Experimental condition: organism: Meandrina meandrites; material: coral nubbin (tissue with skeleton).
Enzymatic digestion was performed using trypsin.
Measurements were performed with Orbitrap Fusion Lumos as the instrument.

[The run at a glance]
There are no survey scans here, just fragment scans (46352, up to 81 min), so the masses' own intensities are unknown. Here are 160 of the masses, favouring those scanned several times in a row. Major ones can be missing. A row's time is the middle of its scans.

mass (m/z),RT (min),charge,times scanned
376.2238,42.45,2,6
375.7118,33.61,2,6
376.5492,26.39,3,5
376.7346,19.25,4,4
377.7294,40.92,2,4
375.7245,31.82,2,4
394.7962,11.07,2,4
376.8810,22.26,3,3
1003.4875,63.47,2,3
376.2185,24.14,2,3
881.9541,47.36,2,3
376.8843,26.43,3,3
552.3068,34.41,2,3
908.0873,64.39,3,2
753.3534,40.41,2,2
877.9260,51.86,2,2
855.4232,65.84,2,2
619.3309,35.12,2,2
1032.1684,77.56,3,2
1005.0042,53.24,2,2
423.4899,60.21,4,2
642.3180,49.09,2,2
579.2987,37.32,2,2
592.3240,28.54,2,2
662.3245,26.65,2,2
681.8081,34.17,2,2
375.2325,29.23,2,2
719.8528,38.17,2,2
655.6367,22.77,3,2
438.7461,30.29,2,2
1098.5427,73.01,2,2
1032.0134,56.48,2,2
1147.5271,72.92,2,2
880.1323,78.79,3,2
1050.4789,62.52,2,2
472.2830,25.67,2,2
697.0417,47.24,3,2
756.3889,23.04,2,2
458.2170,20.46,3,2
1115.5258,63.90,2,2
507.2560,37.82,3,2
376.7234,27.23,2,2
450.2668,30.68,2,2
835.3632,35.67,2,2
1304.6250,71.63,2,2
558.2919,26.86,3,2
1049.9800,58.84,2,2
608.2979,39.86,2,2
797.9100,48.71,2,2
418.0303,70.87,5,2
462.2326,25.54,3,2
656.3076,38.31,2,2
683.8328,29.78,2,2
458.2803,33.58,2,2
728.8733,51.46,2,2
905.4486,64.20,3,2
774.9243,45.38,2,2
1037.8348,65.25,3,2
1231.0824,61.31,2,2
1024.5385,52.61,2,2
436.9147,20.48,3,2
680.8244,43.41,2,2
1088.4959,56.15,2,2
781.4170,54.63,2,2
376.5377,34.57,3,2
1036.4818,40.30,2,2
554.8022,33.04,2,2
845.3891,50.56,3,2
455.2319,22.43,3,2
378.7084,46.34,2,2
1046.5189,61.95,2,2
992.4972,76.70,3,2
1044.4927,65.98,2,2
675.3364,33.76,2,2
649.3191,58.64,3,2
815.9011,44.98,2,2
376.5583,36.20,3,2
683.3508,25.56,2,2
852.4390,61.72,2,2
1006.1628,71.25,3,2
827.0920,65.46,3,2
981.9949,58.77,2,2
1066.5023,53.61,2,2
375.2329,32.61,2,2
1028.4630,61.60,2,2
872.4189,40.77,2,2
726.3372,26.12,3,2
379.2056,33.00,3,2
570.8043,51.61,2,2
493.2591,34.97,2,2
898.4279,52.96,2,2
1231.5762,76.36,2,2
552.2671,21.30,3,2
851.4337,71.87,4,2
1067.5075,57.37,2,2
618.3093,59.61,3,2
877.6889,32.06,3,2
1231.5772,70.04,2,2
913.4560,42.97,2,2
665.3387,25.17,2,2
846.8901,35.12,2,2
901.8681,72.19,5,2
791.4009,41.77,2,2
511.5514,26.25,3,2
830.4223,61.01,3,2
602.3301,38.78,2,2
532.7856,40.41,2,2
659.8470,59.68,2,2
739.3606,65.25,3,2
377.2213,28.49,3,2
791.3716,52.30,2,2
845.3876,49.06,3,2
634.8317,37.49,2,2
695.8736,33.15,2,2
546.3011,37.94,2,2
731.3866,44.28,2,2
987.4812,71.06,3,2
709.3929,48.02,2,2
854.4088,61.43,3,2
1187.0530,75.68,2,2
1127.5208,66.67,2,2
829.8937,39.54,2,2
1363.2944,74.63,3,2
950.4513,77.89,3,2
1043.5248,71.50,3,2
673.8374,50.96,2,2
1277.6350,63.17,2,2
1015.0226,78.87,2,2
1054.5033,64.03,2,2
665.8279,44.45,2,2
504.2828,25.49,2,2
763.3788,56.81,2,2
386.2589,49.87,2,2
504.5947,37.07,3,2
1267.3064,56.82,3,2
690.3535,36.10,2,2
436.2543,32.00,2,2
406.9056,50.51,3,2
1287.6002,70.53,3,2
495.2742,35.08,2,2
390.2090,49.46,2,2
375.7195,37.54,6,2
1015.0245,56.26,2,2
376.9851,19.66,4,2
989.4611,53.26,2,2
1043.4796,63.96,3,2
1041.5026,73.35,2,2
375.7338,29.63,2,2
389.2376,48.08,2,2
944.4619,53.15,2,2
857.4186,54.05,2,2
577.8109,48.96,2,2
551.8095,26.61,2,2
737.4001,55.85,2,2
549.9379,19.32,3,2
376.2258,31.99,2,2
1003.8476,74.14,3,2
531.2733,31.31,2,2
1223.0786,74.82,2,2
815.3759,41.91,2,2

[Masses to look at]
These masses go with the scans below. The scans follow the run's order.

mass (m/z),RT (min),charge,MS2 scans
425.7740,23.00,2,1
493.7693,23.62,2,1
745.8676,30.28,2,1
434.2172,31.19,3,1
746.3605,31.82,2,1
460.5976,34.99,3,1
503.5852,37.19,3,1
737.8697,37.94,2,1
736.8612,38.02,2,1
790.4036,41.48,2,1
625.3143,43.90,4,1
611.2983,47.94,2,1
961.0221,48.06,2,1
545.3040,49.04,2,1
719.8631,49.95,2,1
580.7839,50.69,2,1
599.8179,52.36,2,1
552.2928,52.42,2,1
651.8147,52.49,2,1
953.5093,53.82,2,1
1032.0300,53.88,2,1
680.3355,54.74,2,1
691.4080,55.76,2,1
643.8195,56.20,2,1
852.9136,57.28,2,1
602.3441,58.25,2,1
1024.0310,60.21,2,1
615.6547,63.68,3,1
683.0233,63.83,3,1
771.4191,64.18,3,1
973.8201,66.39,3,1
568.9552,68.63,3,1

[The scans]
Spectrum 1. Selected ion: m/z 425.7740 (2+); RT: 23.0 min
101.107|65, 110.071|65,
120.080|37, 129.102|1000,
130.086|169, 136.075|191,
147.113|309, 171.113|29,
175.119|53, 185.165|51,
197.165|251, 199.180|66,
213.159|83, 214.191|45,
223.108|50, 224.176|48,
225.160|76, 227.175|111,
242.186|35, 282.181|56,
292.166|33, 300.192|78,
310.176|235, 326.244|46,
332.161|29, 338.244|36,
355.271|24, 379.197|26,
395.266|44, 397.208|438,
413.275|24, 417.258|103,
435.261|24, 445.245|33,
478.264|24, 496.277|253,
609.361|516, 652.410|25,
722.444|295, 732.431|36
What each peak is: 147.113: y1 +K, 310.176: y2 +Y, 496.277: y4 +SV, 609.361: y5 +L, 722.444: y6 +L, 242.186: b2 +KL, 355.271: b3 +L, 129.102: y1-H2O, 130.086: y1-NH3, 292.166: y2-H2O, 478.264: y4-H2O, 224.176: b2-H2O, 225.160: b2-NH3, 338.244: b3-NH3, 101.107: a1, 214.191: a2, 417.258: prec-NH3++, 199.180: internal-LL-CO, 227.175: internal-LL, 282.181: internal-LSV-H2O, 300.192: internal-LSV, 413.275: internal-LLSV, 136.075: imm. Y
Assignment: KLLSVYK [toss-up, 50%] / KILSVYK [toss-up, 50%]
I/L variants: identical fragment masses.

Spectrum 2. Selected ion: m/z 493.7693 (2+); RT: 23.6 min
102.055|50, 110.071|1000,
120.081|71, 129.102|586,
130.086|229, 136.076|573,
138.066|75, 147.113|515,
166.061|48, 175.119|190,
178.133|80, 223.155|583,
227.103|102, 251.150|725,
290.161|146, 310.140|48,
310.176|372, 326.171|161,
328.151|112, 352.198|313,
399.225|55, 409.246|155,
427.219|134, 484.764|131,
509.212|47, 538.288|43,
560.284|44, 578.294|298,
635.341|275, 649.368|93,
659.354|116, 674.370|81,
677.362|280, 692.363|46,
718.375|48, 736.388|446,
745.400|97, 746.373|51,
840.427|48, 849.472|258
What each peak is: 147.113: y1 +K, 310.176: y2 +Y, 409.246: y3 +V, 538.288: y4 +E, 635.341: y5 +P, 736.388: y6 +T, 849.472: y7 +L, 251.150: b2 +HL, 352.198: b3 +T, 578.294: b5 +PE, 677.362: b6 +V, 840.427: b7 +Y, 129.102: y1-H2O, 130.086: y1-NH3, 718.375: y6-H2O, 560.284: b5-H2O, 659.354: b6-H2O, 223.155: a2, 649.368: a6, 484.764: prec-H2O++, 227.103: internal-PE, 310.140: internal-TPE-H2O, 326.171: internal-PEV, 328.151: internal-TPE, 427.219: internal-TPEV, 102.055: imm. E, 110.071: imm. H, 136.076: imm. Y
Assignment: HLTPEVYK [near certain, 99%]

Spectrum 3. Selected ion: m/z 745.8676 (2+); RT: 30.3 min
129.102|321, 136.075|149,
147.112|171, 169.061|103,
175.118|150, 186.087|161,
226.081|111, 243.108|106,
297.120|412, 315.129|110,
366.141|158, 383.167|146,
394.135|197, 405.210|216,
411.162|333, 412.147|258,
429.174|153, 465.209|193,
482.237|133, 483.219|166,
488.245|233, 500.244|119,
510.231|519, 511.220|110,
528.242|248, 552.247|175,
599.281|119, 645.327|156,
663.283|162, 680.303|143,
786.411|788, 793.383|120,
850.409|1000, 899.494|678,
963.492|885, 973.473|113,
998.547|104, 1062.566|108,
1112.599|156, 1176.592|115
What each peak is: 147.112: y1 +K, 405.210: y4 +GSN, 552.247: y5 +M[Oxidation], 680.303: y6 +Q, 793.383: y7 +L, 850.409: y8 +G, 963.492: y9 +I, 1062.566: y10 +V, 1176.592: y11 +N, 315.129: b3 +EGQ, 429.174: b4 +N, 528.242: b5 +V, 129.102: y1-H2O, 488.245: y5-CH4SO, 663.283: y6-NH3, 786.411: y8-CH4SO, 899.494: y9-CH4SO, 1112.599: y11-CH4SO, 169.061: b2-H2O, 297.120: b3-H2O, 411.162: b4-H2O, 412.147: b4-NH3, 510.231: b5-H2O, 511.220: b5-NH3, 500.244: a5, 186.087: internal-GQ, 243.108: internal-QN
Assignment: EGQNVIGLQM[Oxidation]GSNK [near certain, 99%]

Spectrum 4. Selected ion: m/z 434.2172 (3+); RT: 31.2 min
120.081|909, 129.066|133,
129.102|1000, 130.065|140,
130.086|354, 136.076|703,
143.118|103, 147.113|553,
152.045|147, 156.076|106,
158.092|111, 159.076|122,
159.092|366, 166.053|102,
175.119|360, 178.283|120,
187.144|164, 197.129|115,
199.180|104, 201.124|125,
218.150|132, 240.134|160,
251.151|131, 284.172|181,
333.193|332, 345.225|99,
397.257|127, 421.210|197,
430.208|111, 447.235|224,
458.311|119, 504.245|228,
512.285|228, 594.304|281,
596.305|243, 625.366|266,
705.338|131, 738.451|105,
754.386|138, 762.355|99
What each peak is: 147.113: y1 +K, 333.193: y2 +W, 447.235: y3 +N, 594.304: y4 +F, 421.210: b3 +KEY, 129.102: y1-H2O, 130.086: y1-NH3, 430.208: y3-NH3, 705.338: y5-NH3, 762.355: y6-NH3, 240.134: b2-H2O, 504.245: b4-H2O, 159.076: internal-TG, 120.081: imm. F, 136.076: imm. Y, 159.092: imm. W
Assignment: KEYTGQFNWK [near certain, 99%]

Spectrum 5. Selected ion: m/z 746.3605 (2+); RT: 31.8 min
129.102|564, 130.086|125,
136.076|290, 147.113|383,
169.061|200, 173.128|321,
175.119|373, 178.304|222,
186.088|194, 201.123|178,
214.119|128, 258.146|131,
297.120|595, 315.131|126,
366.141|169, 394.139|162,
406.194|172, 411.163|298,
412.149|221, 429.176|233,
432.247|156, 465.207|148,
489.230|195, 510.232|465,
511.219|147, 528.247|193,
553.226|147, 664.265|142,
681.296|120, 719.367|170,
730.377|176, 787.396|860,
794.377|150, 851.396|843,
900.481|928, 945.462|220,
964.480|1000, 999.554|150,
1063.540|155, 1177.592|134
Against scan 3, the neutral mass is about 0.99 Da heavier. The peaks in common include scan 3's b3, b4, b5 and y1. Moved by the same mass: that scan's y4 to 406.194, y5 to 553.226, y6 to 681.296, y7 to 794.377, y8 to 851.396.
What each peak is: 147.113: y1 +K, 406.194: y4 +GSN[Deamidated], 553.226: y5 +M[Oxidation], 681.296: y6 +Q, 794.377: y7 +L, 851.396: y8 +G, 964.480: y9 +I, 1063.540: y10 +V, 1177.592: y11 +N, 315.131: b3 +EGQ, 429.176: b4 +N, 528.247: b5 +V, 129.102: y1-H2O, 130.086: y1-NH3, 489.230: y5-CH4SO, 664.265: y6-NH3, 730.377: y7-CH4SO, 787.396: y8-CH4SO, 900.481: y9-CH4SO, 999.554: y10-CH4SO, 169.061: b2-H2O, 297.120: b3-H2O, 411.163: b4-H2O, 412.149: b4-NH3, 510.232: b5-H2O, 511.219: b5-NH3, 186.088: internal-GQ, 214.119: internal-NV
Assignment: EGQNVIGLQM[Oxidation]GSN[Deamidated]K [near certain, 98%]

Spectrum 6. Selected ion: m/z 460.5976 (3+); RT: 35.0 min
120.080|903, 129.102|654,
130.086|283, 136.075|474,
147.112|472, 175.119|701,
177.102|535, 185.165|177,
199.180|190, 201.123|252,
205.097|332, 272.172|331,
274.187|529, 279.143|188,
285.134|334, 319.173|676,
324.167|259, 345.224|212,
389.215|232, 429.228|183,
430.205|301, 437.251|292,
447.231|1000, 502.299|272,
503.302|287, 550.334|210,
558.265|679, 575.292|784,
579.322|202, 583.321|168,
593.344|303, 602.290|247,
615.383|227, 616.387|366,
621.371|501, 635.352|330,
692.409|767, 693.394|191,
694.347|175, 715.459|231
What each peak is: 175.119: y1 +R, 319.173: y3 +GS, 447.231: y4 +Q, 575.292: y5 +Q, 324.167: b3 +VSH, 437.251: b4 +L, 550.334: b5 +L, 621.371: b6 +A, 692.409: b7 +A, 430.205: y4-NH3, 558.265: y5-NH3, 279.143: y5-H2O++
Assignment: VSHLLAALQQGSR [near certain, 99%]

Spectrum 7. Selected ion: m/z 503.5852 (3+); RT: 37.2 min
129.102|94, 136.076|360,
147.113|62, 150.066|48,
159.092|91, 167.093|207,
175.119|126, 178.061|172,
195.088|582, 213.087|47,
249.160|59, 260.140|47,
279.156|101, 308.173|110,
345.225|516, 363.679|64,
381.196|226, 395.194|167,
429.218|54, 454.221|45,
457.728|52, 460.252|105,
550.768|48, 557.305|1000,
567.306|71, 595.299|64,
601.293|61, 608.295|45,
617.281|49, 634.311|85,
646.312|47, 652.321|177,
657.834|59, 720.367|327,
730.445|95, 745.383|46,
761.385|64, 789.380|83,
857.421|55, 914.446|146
What each peak is: 175.119: y1 +R, 345.225: y3 +LG, 460.252: y4 +D, 557.305: y5 +P, 279.156: y5++, 720.367: y6 +Y, 857.421: y7 +H, 429.218: y7++, 914.446: y8 +G, 457.728: y8++, 550.768: y9++ +W, 601.293: y10++ +T, 657.834: y11++ +L, 195.088: b2 +GH, 308.173: b3 +L, 595.299: b5 +TW, 652.321: b6 +G, 789.380: b7 +H, 395.194: b7++, 634.311: b6-H2O, 167.093: a2, 567.306: a5, 761.385: a7, 213.087: internal-PD, 136.076: imm. Y, 159.092: imm. W
Assignment: GHLTWGHYPDLGR [near certain, 99%]

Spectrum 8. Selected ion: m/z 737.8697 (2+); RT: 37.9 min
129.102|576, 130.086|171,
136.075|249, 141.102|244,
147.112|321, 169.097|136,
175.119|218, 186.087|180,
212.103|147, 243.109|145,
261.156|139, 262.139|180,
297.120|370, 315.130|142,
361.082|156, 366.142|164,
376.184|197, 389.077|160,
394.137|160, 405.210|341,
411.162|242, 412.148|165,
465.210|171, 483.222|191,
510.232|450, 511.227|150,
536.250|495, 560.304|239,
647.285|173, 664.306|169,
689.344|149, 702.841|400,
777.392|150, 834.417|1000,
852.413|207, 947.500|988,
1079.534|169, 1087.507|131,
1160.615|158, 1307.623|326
Compared with scan 3, the neutral mass is about 16.00 Da lighter. Recurring here: scan 3's b3, y1 and y4. Shifted by that mass: that scan's y5 to 536.250, y6 to 664.306, y7 to 777.392, y8 to 834.417, y9 to 947.500.
What each peak is: 147.112: y1 +K, 261.156: y2 +N, 405.210: y4 +GS, 536.250: y5 +M, 664.306: y6 +Q, 777.392: y7 +L, 834.417: y8 +G, 947.500: y9 +I, 1160.615: y11 +NV, 315.130: b3 +EGQ, 129.102: y1-H2O, 130.086: y1-NH3, 647.285: y6-NH3, 297.120: b3-H2O, 411.162: b4-H2O, 412.148: b4-NH3, 510.232: b5-H2O, 186.087: internal-GQ, 243.109: internal-QN
Assignment: EGQNVIGLQMGSNK [near certain, 99%]

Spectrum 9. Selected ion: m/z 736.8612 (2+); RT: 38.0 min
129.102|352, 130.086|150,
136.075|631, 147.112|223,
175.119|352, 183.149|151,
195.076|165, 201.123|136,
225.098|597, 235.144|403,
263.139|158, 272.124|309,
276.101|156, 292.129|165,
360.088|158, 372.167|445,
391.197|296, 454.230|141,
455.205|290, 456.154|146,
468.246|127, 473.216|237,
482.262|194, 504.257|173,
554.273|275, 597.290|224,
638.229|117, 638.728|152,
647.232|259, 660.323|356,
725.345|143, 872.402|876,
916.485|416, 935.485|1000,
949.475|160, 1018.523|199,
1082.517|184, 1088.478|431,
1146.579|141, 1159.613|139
What each peak is: 147.112: y1 +K, 482.262: y4 +FST, 597.290: y5 +D, 725.345: y6 +Q, 935.485: y8 +PL, 468.246: y8++, 1082.517: y9 +M[Oxidation], 263.139: b2 +VY, 391.197: b3 +Q, 129.102: y1-H2O, 130.086: y1-NH3, 1018.523: y9-CH4SO, 1146.579: y10-CH4SO, 235.144: a2, 454.230: internal-PLQD, 136.075: imm. Y
Assignment: VYQM[Oxidation]PLQDFSTK [near certain, 99%]

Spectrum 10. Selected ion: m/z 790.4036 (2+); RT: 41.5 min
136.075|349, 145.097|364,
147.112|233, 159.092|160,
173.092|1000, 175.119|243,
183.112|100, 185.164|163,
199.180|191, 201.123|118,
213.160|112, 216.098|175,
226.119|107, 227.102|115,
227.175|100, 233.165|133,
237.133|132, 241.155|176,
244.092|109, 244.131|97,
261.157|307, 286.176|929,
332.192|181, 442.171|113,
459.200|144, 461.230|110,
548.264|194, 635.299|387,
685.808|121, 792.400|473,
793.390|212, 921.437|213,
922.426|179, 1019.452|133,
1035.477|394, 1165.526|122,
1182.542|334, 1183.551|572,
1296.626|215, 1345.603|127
What each peak is: 147.112: y1 +K, 261.157: y2 +N, 332.192: y3 +A, 461.230: y4 +E, 548.264: y5 +S, 635.299: y6 +S, 173.092: b2 +TA, 286.176: b3 +L, 244.131: y2-NH3, 145.097: a2
Assignment: TALLFNEGVSSEANK [near certain, 99%]

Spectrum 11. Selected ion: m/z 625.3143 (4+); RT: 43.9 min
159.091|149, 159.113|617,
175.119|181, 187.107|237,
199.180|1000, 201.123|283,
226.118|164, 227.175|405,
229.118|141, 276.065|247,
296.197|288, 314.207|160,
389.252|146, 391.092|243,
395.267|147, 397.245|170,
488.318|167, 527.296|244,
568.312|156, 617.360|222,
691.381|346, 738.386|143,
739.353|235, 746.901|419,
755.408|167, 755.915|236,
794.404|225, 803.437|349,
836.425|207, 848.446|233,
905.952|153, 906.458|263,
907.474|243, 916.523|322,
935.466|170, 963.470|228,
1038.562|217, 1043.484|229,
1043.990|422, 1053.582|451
What each peak is: 389.252: y3 +NKK, 488.318: y4 +V, 617.360: y5 +E, 803.437: y6 +W, 916.523: y7 +L, 1053.582: y8 +H, 527.296: y8++, 691.381: y11++ +NTI, 755.408: y12++ +Q, 848.446: y14++ +GE, 905.952: y15++ +D, 963.470: y16++ +D, 1043.484: y17++ +C[Carbamidomethyl], 227.175: b2 +II, 314.207: b3 +S, 746.901: y12-NH3++, 296.197: b3-H2O, 395.267: b4-H2O, 199.180: a2, 159.113: internal-SV-CO, 187.107: internal-SV, 201.123: internal-IS, 229.118: internal-EV, 276.065: internal-C[Carbamidomethyl]D, 391.092: internal-C[Carbamidomethyl]DD, 159.091: imm. W, 755.915: y12++ iso1, 906.458: y15++ iso1, 1043.990: y17++ iso1
Assignment: IISVC[Carbamidomethyl]DDGEQNTIHLWEVNKK [near certain, 99%]

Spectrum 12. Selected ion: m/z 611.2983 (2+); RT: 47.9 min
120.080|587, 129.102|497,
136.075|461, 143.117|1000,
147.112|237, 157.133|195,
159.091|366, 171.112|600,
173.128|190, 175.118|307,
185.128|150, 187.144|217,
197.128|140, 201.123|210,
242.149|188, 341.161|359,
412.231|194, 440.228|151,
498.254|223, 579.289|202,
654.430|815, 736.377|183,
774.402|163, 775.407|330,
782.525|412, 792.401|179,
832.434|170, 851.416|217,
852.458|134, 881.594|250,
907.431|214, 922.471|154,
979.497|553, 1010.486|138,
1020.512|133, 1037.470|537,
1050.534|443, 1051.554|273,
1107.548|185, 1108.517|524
What each peak is: 175.118: y1 +R, 736.377: y5, 851.416: y6 +D, 1037.470: y8 +GE, 1108.517: y9 +A, 185.128: b2 +IA, 242.149: b3 +G, 157.133: a2, 120.080: imm. F, 159.091: imm. W
Assignment: IAGEDFEVWR [near certain, 99%]

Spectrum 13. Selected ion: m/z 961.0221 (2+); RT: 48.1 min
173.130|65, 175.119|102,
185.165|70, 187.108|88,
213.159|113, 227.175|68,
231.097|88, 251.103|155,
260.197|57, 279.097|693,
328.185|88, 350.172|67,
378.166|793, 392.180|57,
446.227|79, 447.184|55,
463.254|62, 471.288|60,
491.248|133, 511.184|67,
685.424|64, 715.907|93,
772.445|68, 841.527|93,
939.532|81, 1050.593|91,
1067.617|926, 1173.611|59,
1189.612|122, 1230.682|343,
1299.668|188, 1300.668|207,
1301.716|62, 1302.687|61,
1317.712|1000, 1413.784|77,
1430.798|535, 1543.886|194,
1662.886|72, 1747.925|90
What each peak is: -
Assignment: none found

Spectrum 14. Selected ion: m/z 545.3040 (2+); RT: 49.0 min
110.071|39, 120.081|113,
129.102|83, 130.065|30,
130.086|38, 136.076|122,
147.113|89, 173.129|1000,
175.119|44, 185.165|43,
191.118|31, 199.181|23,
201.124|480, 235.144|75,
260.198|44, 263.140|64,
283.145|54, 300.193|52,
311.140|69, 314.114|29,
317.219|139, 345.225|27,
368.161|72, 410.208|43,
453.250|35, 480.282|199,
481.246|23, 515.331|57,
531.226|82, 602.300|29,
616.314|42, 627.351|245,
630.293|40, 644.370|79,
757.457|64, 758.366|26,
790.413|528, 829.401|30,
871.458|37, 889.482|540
What each peak is: 147.113: y1 +K, 260.198: y2 +I, 317.219: y3 +G, 480.282: y4 +Y, 627.351: y5 +F, 790.413: y6 +Y, 889.482: y7 +V, 201.124: b2 +SL, 300.193: b3 +V, 129.102: y1-H2O, 130.086: y1-NH3, 173.129: a2, 235.144: internal-VY-CO, 263.140: internal-VY, 283.145: internal-YF-CO, 311.140: internal-YF, 368.161: internal-FYG, 410.208: internal-VYF, 481.246: internal-FYGI, 531.226: internal-YFYG, 120.081: imm. F, 136.076: imm. Y
Assignment: SLVYFYGIK [near certain, 99%]

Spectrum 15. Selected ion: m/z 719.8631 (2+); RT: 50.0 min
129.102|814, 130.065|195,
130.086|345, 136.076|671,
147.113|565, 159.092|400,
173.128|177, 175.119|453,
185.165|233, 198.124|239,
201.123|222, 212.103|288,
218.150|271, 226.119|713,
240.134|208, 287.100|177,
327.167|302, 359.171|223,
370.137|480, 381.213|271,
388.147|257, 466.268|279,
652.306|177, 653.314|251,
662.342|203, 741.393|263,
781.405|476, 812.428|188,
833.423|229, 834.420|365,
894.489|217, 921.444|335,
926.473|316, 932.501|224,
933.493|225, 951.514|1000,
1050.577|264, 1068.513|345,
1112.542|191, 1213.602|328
What each peak is: 147.113: y1 +K, 218.150: y2 +A, 466.268: y4 +TF, 741.393: y6 +FQ, 812.428: y7 +A, 926.473: y8 +N, 1112.542: y9 +W, 1213.602: y10 +T, 226.119: b2 +PQ, 327.167: b3 +T, 129.102: y1-H2O, 130.086: y1-NH3, 201.123: y2-NH3, 198.124: a2, 159.092: imm. W
Assignment: PQTWNAFQTFAK [near certain, 99%]

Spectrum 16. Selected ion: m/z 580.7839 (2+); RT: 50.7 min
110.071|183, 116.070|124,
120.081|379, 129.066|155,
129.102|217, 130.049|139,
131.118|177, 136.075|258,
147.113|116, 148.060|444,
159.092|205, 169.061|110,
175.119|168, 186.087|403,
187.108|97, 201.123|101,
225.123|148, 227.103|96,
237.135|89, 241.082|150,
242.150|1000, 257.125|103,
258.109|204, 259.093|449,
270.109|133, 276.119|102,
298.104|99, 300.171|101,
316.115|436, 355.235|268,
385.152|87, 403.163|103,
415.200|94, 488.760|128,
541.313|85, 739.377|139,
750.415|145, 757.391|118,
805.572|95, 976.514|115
What each peak is: 148.060: y1 +E, 276.119: y2 +Q, 242.150: b2 +LQ, 355.235: b3 +I, 541.313: b4 +W, 757.391: b6 +DT, 130.049: y1-H2O, 258.109: y2-H2O, 259.093: y2-NH3, 316.115: y3-NH3, 225.123: b2-NH3, 739.377: b6-H2O, 129.066: internal-AG, 186.087: internal-GQ, 257.125: internal-AGQ, 300.171: internal-IW, 385.152: internal-WDT-H2O, 403.163: internal-WDT, 415.200: internal-IWD, 159.092: imm. W
Assignment: LQIWDTAGQE [toss-up, 50%] / LQLWDTAGQE [toss-up, 50%]
I/L variants: identical fragment masses.

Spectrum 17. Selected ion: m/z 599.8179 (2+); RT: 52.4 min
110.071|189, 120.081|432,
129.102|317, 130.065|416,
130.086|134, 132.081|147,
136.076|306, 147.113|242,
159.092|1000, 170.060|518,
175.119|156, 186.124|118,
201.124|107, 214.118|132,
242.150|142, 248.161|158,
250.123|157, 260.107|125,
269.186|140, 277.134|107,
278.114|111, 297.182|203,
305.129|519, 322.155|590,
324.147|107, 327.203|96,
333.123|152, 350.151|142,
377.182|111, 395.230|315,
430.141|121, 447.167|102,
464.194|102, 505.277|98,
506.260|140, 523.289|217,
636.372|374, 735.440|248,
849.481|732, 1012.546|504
What each peak is: 147.113: y1 +K, 248.161: y2 +T, 395.230: y3 +F, 523.289: y4 +Q, 636.372: y5 +L, 735.440: y6 +V, 849.481: y7 +N, 1012.546: y8 +Y, 350.151: b2 +WY, 464.194: b3 +N, 129.102: y1-H2O, 130.086: y1-NH3, 505.277: y4-H2O, 506.260: y4-NH3, 447.167: b3-NH3, 322.155: a2, 186.124: internal-NV-CO, 214.118: internal-NV, 242.150: internal-LQ, 278.114: internal-YN, 327.203: internal-NVL, 377.182: internal-YNV, 120.081: imm. F, 136.076: imm. Y, 159.092: imm. W
Assignment: WYNVLQFTK [near certain, 99%]

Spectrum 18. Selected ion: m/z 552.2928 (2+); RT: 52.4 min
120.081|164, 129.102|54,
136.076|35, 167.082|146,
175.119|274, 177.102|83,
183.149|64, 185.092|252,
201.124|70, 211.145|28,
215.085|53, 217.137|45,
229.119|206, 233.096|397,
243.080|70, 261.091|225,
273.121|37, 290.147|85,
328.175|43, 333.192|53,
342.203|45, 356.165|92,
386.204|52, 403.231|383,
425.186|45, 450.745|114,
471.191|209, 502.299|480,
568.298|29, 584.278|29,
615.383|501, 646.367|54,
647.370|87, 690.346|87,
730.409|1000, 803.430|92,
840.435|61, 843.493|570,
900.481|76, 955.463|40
What each peak is: 175.119: y1 +R, 290.147: y2 +D, 403.231: y3 +L, 502.299: y4 +V, 615.383: y5 +L, 730.409: y6 +D, 843.493: y7 +I, 261.091: b2 +EM, 273.121: y2-NH3, 386.204: y3-NH3, 243.080: b2-H2O, 356.165: b3-H2O, 471.191: b4-H2O, 584.278: b5-H2O, 233.096: a2, 201.124: internal-ID-CO, 229.119: internal-ID, 342.203: internal-IDL
Assignment: EMIDLVLDR [near certain, 99%]

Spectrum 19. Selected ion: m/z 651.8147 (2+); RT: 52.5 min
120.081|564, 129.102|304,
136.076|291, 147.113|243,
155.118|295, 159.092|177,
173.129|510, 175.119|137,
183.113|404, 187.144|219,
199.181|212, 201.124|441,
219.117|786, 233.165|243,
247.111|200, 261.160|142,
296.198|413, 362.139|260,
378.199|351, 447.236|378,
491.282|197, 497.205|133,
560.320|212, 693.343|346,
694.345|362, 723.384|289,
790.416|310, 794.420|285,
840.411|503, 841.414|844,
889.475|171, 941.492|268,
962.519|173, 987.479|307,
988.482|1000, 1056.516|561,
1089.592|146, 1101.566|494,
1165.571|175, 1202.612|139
What each peak is: 147.113: y1 +K, 447.236: y4 +GGW, 560.320: y5 +I, 723.384: y6 +Y, 794.420: y7 +A, 941.492: y8 +F, 1056.516: y9 +D, 247.111: b2 +M[Oxidation]V, 362.139: b3 +D, 129.102: y1-H2O, 183.113: b2-CH4SO, 219.117: a2, 497.205: internal-DFAY, 120.081: imm. F, 136.076: imm. Y, 159.092: imm. W
Assignment: M[Oxidation]VDFAYIGGWK [near certain, 99%]

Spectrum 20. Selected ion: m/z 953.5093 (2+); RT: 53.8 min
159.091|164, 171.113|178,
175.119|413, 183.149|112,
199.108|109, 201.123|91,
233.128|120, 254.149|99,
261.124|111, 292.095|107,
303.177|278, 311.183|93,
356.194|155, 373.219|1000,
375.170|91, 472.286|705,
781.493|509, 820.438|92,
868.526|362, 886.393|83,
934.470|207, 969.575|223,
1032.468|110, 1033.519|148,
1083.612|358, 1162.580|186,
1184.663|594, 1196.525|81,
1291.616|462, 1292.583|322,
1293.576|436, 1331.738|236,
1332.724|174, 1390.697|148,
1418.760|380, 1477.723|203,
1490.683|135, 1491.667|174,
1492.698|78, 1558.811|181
What each peak is: 175.119: y1 +R, 373.219: y3 +PT, 472.286: y4 +V, 781.493: y7 +PLV, 868.526: y8 +S, 969.575: y9 +T, 1083.612: y10 +N, 1184.663: y11 +T, 1331.738: y12 +F, 1418.760: y13 +S, 171.113: b2 +GL, 356.194: y3-NH3, 1558.811: y15-CH4SO, 199.108: internal-PT, 292.095: internal-GM[Oxidation]S
Assignment: GLIGM[Oxidation]SFTNTSPLVVPTR [near certain, 99%]

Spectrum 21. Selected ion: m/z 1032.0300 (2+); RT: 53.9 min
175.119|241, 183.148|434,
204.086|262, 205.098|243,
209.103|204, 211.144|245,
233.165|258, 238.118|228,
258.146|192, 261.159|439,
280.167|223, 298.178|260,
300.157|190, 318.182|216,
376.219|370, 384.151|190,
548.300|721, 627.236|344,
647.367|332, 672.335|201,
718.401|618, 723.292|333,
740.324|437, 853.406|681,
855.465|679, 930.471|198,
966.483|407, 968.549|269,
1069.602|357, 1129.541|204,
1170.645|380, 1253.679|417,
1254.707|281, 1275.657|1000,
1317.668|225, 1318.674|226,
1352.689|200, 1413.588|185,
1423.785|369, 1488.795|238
What each peak is: 376.219: y3 +TQK, 548.300: y5 +TA, 647.367: y6 +V, 718.401: y7 +A, 855.465: y8 +H, 968.549: y9 +I, 1069.602: y10 +T, 1170.645: y11 +T, 1317.668: y12 +M[Oxidation], 205.098: b2 +FG, 318.182: b3 +I, 258.146: y2-NH3, 1253.679: y12-CH4SO, 1423.785: y14-CH4SO, 1352.689: b13-CH4SO, 1318.674: y12 iso1
Assignment: FGIEEGLM[Oxidation]TTIHAVTATQK [near certain, 99%]

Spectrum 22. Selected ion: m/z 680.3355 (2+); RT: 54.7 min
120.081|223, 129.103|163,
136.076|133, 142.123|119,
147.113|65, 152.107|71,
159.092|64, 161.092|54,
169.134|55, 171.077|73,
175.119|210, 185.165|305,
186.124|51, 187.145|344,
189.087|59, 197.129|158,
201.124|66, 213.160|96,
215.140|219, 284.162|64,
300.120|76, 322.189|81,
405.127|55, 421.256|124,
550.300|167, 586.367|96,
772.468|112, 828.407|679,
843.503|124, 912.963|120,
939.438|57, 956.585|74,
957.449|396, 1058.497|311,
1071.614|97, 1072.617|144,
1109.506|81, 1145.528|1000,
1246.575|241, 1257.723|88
What each peak is: 175.119: y1 +R, 322.189: y2 +F, 421.256: y3 +V, 550.300: y4 +E, 828.407: y6 +FM, 957.449: y7 +E, 1058.497: y8 +T, 1145.528: y9 +S, 1246.575: y10 +T, 215.140: b2 +LT, 939.438: y7-H2O, 197.129: b2-H2O, 284.162: b3-H2O, 187.145: a2, 161.092: internal-TS-CO, 171.077: internal-TS-H2O, 189.087: internal-TS, 120.081: imm. F
Assignment: LTSTEFMEVFR [near certain, 99%]

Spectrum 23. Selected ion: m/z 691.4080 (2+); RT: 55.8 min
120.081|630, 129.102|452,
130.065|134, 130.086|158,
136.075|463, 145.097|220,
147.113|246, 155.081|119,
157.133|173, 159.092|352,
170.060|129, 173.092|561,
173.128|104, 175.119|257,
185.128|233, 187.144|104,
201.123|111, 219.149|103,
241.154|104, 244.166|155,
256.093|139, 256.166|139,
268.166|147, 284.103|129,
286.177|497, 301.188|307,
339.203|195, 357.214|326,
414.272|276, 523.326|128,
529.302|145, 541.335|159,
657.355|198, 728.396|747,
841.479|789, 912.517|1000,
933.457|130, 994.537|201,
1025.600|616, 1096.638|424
What each peak is: 147.113: y1 +K, 244.166: y2 +P, 301.188: y3 +G, 414.272: y4 +L, 529.302: y5 +D, 657.355: y6 +Q, 728.396: y7 +A, 841.479: y8 +I, 912.517: y9 +A, 1025.600: y10 +L, 1096.638: y11 +A, 173.092: b2 +TA, 286.177: b3 +L, 357.214: b4 +A, 541.335: b6 +LA, 129.102: y1-H2O, 130.086: y1-NH3, 155.081: b2-H2O, 268.166: b3-H2O, 339.203: b4-H2O, 523.326: b6-H2O, 145.097: a2, 157.133: internal-AL-CO, 185.128: internal-AL, 256.166: internal-ALA
Assignment: TALALAIAQDLGPK [near certain, 99%]

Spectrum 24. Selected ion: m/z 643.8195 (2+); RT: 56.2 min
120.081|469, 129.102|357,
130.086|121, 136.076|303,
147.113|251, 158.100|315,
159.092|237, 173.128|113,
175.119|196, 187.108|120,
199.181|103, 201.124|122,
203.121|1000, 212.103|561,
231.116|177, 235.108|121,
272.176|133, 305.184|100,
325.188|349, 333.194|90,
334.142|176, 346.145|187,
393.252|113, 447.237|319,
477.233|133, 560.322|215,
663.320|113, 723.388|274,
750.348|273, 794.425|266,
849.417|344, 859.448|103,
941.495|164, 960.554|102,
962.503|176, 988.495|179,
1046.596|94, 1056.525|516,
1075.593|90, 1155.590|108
Against scan 19, this peptide measures about 15.99 Da lighter. Shared peaks include that scan's y1, y4, y5, y6, y7, y8 and y9. Moved by the same mass: scan 19's b2 to 231.116, b3 to 346.145.
What each peak is: 147.113: y1 +K, 333.194: y2 +W, 447.237: y4 +GG, 560.322: y5 +I, 723.388: y6 +Y, 794.425: y7 +A, 941.495: y8 +F, 1056.525: y9 +D, 1155.590: y10 +V, 231.116: b2 +MV, 346.145: b3 +D, 129.102: y1-H2O, 130.086: y1-NH3, 203.121: a2, 235.108: internal-AY, 334.142: internal-DFA, 120.081: imm. F, 136.076: imm. Y, 159.092: imm. W
Assignment: MVDFAYIGGWK [near certain, 99%]

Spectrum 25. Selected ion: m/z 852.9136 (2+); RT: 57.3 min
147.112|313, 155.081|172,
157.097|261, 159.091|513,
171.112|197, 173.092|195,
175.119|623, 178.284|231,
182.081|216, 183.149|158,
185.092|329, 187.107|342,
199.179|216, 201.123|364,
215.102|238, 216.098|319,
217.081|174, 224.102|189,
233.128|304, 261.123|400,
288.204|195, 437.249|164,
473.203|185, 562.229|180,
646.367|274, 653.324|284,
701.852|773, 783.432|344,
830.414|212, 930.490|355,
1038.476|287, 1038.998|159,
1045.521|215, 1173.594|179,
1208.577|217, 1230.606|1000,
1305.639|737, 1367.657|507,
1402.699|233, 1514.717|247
What each peak is: 175.119: y1 +R, 288.204: y2 +L, 646.367: y5 +MLN, 783.432: y6 +H, 930.490: y7 +F, 1045.521: y8 +D, 1208.577: y9 +Y, 1305.639: y10 +P, 653.324: y10++, 1402.699: y11 +P, 701.852: y11++, 216.098: b2 +TN, 473.203: internal-PPYD
Assignment: TNSPPYDFHMLNLR [near certain, 99%]

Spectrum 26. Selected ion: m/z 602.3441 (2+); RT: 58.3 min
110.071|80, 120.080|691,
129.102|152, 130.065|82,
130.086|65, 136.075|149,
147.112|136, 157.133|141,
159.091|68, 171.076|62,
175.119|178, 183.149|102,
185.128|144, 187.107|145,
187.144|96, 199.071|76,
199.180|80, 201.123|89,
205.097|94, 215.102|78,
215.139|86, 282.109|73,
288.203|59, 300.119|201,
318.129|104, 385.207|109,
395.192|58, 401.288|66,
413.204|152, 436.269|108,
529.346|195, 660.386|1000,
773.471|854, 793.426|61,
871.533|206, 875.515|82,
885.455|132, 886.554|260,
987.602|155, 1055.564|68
What each peak is: 175.119: y1 +R, 288.203: y2 +L, 401.288: y3 +L, 529.346: y4 +Q, 660.386: y5 +M, 773.471: y6 +I, 886.554: y7 +L, 987.602: y8 +T, 318.129: b3 +EST, 199.071: b2-H2O, 300.119: b3-H2O, 413.204: b4-H2O, 187.144: internal-TL-CO, 215.139: internal-TL
Assignment: ESTLIMQLLR [near certain, 99%]

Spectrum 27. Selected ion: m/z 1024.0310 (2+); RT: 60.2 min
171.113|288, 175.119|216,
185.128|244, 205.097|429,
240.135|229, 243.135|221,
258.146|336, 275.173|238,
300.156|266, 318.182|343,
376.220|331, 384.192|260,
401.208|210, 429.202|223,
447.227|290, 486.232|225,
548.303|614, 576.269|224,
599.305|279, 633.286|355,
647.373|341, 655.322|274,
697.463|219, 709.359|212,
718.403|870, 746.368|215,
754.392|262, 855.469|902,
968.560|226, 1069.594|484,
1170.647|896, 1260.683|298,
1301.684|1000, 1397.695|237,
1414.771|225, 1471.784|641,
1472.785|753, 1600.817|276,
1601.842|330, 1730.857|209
Compared with scan 21, the neutral mass is about 16.00 Da lighter. Shared peaks include that scan's y3, y5, y6, y7, y8, y9, y10 and y11. Shifted by that mass: scan 21's y12 to 1301.684.
What each peak is: 275.173: y2 +QK, 376.220: y3 +T, 548.303: y5 +TA, 647.373: y6 +V, 718.403: y7 +A, 855.469: y8 +H, 968.560: y9 +I, 1069.594: y10 +T, 1170.647: y11 +T, 1301.684: y12 +M, 1414.771: y13 +L, 1471.784: y14 +G, 205.097: b2 +FG, 318.182: b3 +I, 447.227: b4 +E, 576.269: b5 +E, 633.286: b6 +G, 746.368: b7 +L, 1600.817: b15, 258.146: y2-NH3, 171.113: internal-GI, 243.135: internal-IE, 300.156: internal-GIE, 1472.785: y14 iso1
Assignment: FGIEEGLMTTIHAVTATQK [near certain, 99%]

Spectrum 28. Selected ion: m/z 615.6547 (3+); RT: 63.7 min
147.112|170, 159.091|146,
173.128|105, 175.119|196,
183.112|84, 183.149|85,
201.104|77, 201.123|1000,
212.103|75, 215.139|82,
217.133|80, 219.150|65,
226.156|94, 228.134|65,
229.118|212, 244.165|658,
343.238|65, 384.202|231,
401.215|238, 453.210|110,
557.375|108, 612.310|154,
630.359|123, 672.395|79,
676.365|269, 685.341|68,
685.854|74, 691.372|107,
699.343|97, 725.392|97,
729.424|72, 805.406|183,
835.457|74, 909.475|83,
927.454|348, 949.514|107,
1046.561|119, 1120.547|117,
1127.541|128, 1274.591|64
What each peak is: 147.112: y1 +K, 244.165: y2 +P, 343.238: y3 +V, 676.365: y6 +GEF, 805.406: y7 +E, 1120.547: y10 +SDI, 685.854: y12++ +HI, 229.118: b2 +DI, 612.310: b5 +FVH, 725.392: b6 +I, 927.454: b8 +SD, 226.156: y2-H2O, 201.123: a2, 384.202: internal-FVH, 453.210: internal-HISD
Assignment: DIFVHISDIEGEFVPK [near certain, 99%]

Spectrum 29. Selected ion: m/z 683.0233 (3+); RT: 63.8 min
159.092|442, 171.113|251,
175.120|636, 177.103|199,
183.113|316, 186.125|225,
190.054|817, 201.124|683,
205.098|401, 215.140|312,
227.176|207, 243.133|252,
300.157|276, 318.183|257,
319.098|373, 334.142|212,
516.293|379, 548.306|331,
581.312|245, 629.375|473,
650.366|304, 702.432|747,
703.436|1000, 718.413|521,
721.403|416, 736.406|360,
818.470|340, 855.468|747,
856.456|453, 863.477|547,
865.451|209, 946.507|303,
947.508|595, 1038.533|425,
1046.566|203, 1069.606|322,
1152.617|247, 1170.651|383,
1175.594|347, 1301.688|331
Same neutral mass as scan 27, at another charge, but 4 min later. Recurring here: scan 27's b2, b3, y5, y7, y8, y10, y11 and y12.
What each peak is: 548.306: y5, 718.413: y7 +AV, 855.468: y8 +H, 1069.606: y10 +TI, 1170.651: y11 +T, 1301.688: y12 +M, 736.406: y14++ +GL, 865.451: y16++ +EE, 205.098: b2 +FG, 318.183: b3 +I, 177.103: a2, 300.157: internal-GIE, 334.142: internal-MTT
Assignment: FGIEEGLMTTIHAVTATQK [near certain, 99%]

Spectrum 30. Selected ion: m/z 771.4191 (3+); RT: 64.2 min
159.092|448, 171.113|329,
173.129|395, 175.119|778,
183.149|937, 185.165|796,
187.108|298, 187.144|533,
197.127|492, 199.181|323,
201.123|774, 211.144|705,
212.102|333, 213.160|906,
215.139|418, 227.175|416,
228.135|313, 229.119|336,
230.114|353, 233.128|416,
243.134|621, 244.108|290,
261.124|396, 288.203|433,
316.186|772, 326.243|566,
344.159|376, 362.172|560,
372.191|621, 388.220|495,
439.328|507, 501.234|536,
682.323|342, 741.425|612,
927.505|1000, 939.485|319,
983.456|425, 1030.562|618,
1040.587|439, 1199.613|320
What each peak is: -
Assignment: no confident match

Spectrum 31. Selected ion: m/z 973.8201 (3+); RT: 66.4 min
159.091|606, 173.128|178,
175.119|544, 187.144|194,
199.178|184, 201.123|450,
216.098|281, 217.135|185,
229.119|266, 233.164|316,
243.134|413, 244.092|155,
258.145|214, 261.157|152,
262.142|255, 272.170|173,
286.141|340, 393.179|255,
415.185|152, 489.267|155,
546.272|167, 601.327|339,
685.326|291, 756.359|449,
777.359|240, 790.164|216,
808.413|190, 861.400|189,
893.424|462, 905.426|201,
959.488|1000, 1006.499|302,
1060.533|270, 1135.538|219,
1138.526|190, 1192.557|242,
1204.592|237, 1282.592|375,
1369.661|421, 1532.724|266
What each peak is: -
Assignment: no peptide assigned

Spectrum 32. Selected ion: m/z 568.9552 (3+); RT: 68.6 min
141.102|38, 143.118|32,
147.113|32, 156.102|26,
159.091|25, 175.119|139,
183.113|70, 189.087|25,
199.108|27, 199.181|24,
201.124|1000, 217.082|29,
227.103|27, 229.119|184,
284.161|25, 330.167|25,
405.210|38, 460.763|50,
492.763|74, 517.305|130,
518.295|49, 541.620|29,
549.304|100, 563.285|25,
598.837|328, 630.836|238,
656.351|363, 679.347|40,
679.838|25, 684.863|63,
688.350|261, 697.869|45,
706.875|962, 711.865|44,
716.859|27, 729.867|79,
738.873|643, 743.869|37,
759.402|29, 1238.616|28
What each peak is: -
Assignment: no confident match

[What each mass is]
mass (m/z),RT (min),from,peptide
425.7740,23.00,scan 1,KLLSVYK (I or L uncertain)
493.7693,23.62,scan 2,HLTPEVYK
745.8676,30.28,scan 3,EGQNVIGLQM[Oxidation]GSNK
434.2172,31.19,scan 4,KEYTGQFNWK
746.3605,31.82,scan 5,EGQNVIGLQM[Oxidation]GSN[Deamidated]K
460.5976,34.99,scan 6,VSHLLAALQQGSR
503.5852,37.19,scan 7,GHLTWGHYPDLGR
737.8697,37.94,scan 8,EGQNVIGLQMGSNK
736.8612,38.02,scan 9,VYQM[Oxidation]PLQDFSTK
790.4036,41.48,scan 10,TALLFNEGVSSEANK
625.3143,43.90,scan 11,IISVC[Carbamidomethyl]DDGEQNTIHLWEVNKK
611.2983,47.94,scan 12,IAGEDFEVWR
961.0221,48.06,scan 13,unknown
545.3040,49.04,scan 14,SLVYFYGIK
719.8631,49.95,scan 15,PQTWNAFQTFAK
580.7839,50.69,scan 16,LQIWDTAGQE (I or L uncertain)
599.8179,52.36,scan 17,WYNVLQFTK
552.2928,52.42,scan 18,EMIDLVLDR
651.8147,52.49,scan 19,M[Oxidation]VDFAYIGGWK
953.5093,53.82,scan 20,GLIGM[Oxidation]SFTNTSPLVVPTR
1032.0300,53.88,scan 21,FGIEEGLM[Oxidation]TTIHAVTATQK
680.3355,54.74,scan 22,LTSTEFMEVFR
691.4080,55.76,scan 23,TALALAIAQDLGPK
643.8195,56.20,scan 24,MVDFAYIGGWK
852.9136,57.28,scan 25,TNSPPYDFHMLNLR
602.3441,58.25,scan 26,ESTLIMQLLR
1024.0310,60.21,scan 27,FGIEEGLMTTIHAVTATQK
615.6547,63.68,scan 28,DIFVHISDIEGEFVPK
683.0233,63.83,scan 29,FGIEEGLMTTIHAVTATQK
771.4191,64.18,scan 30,unknown
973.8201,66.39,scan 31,unknown
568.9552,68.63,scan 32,unknown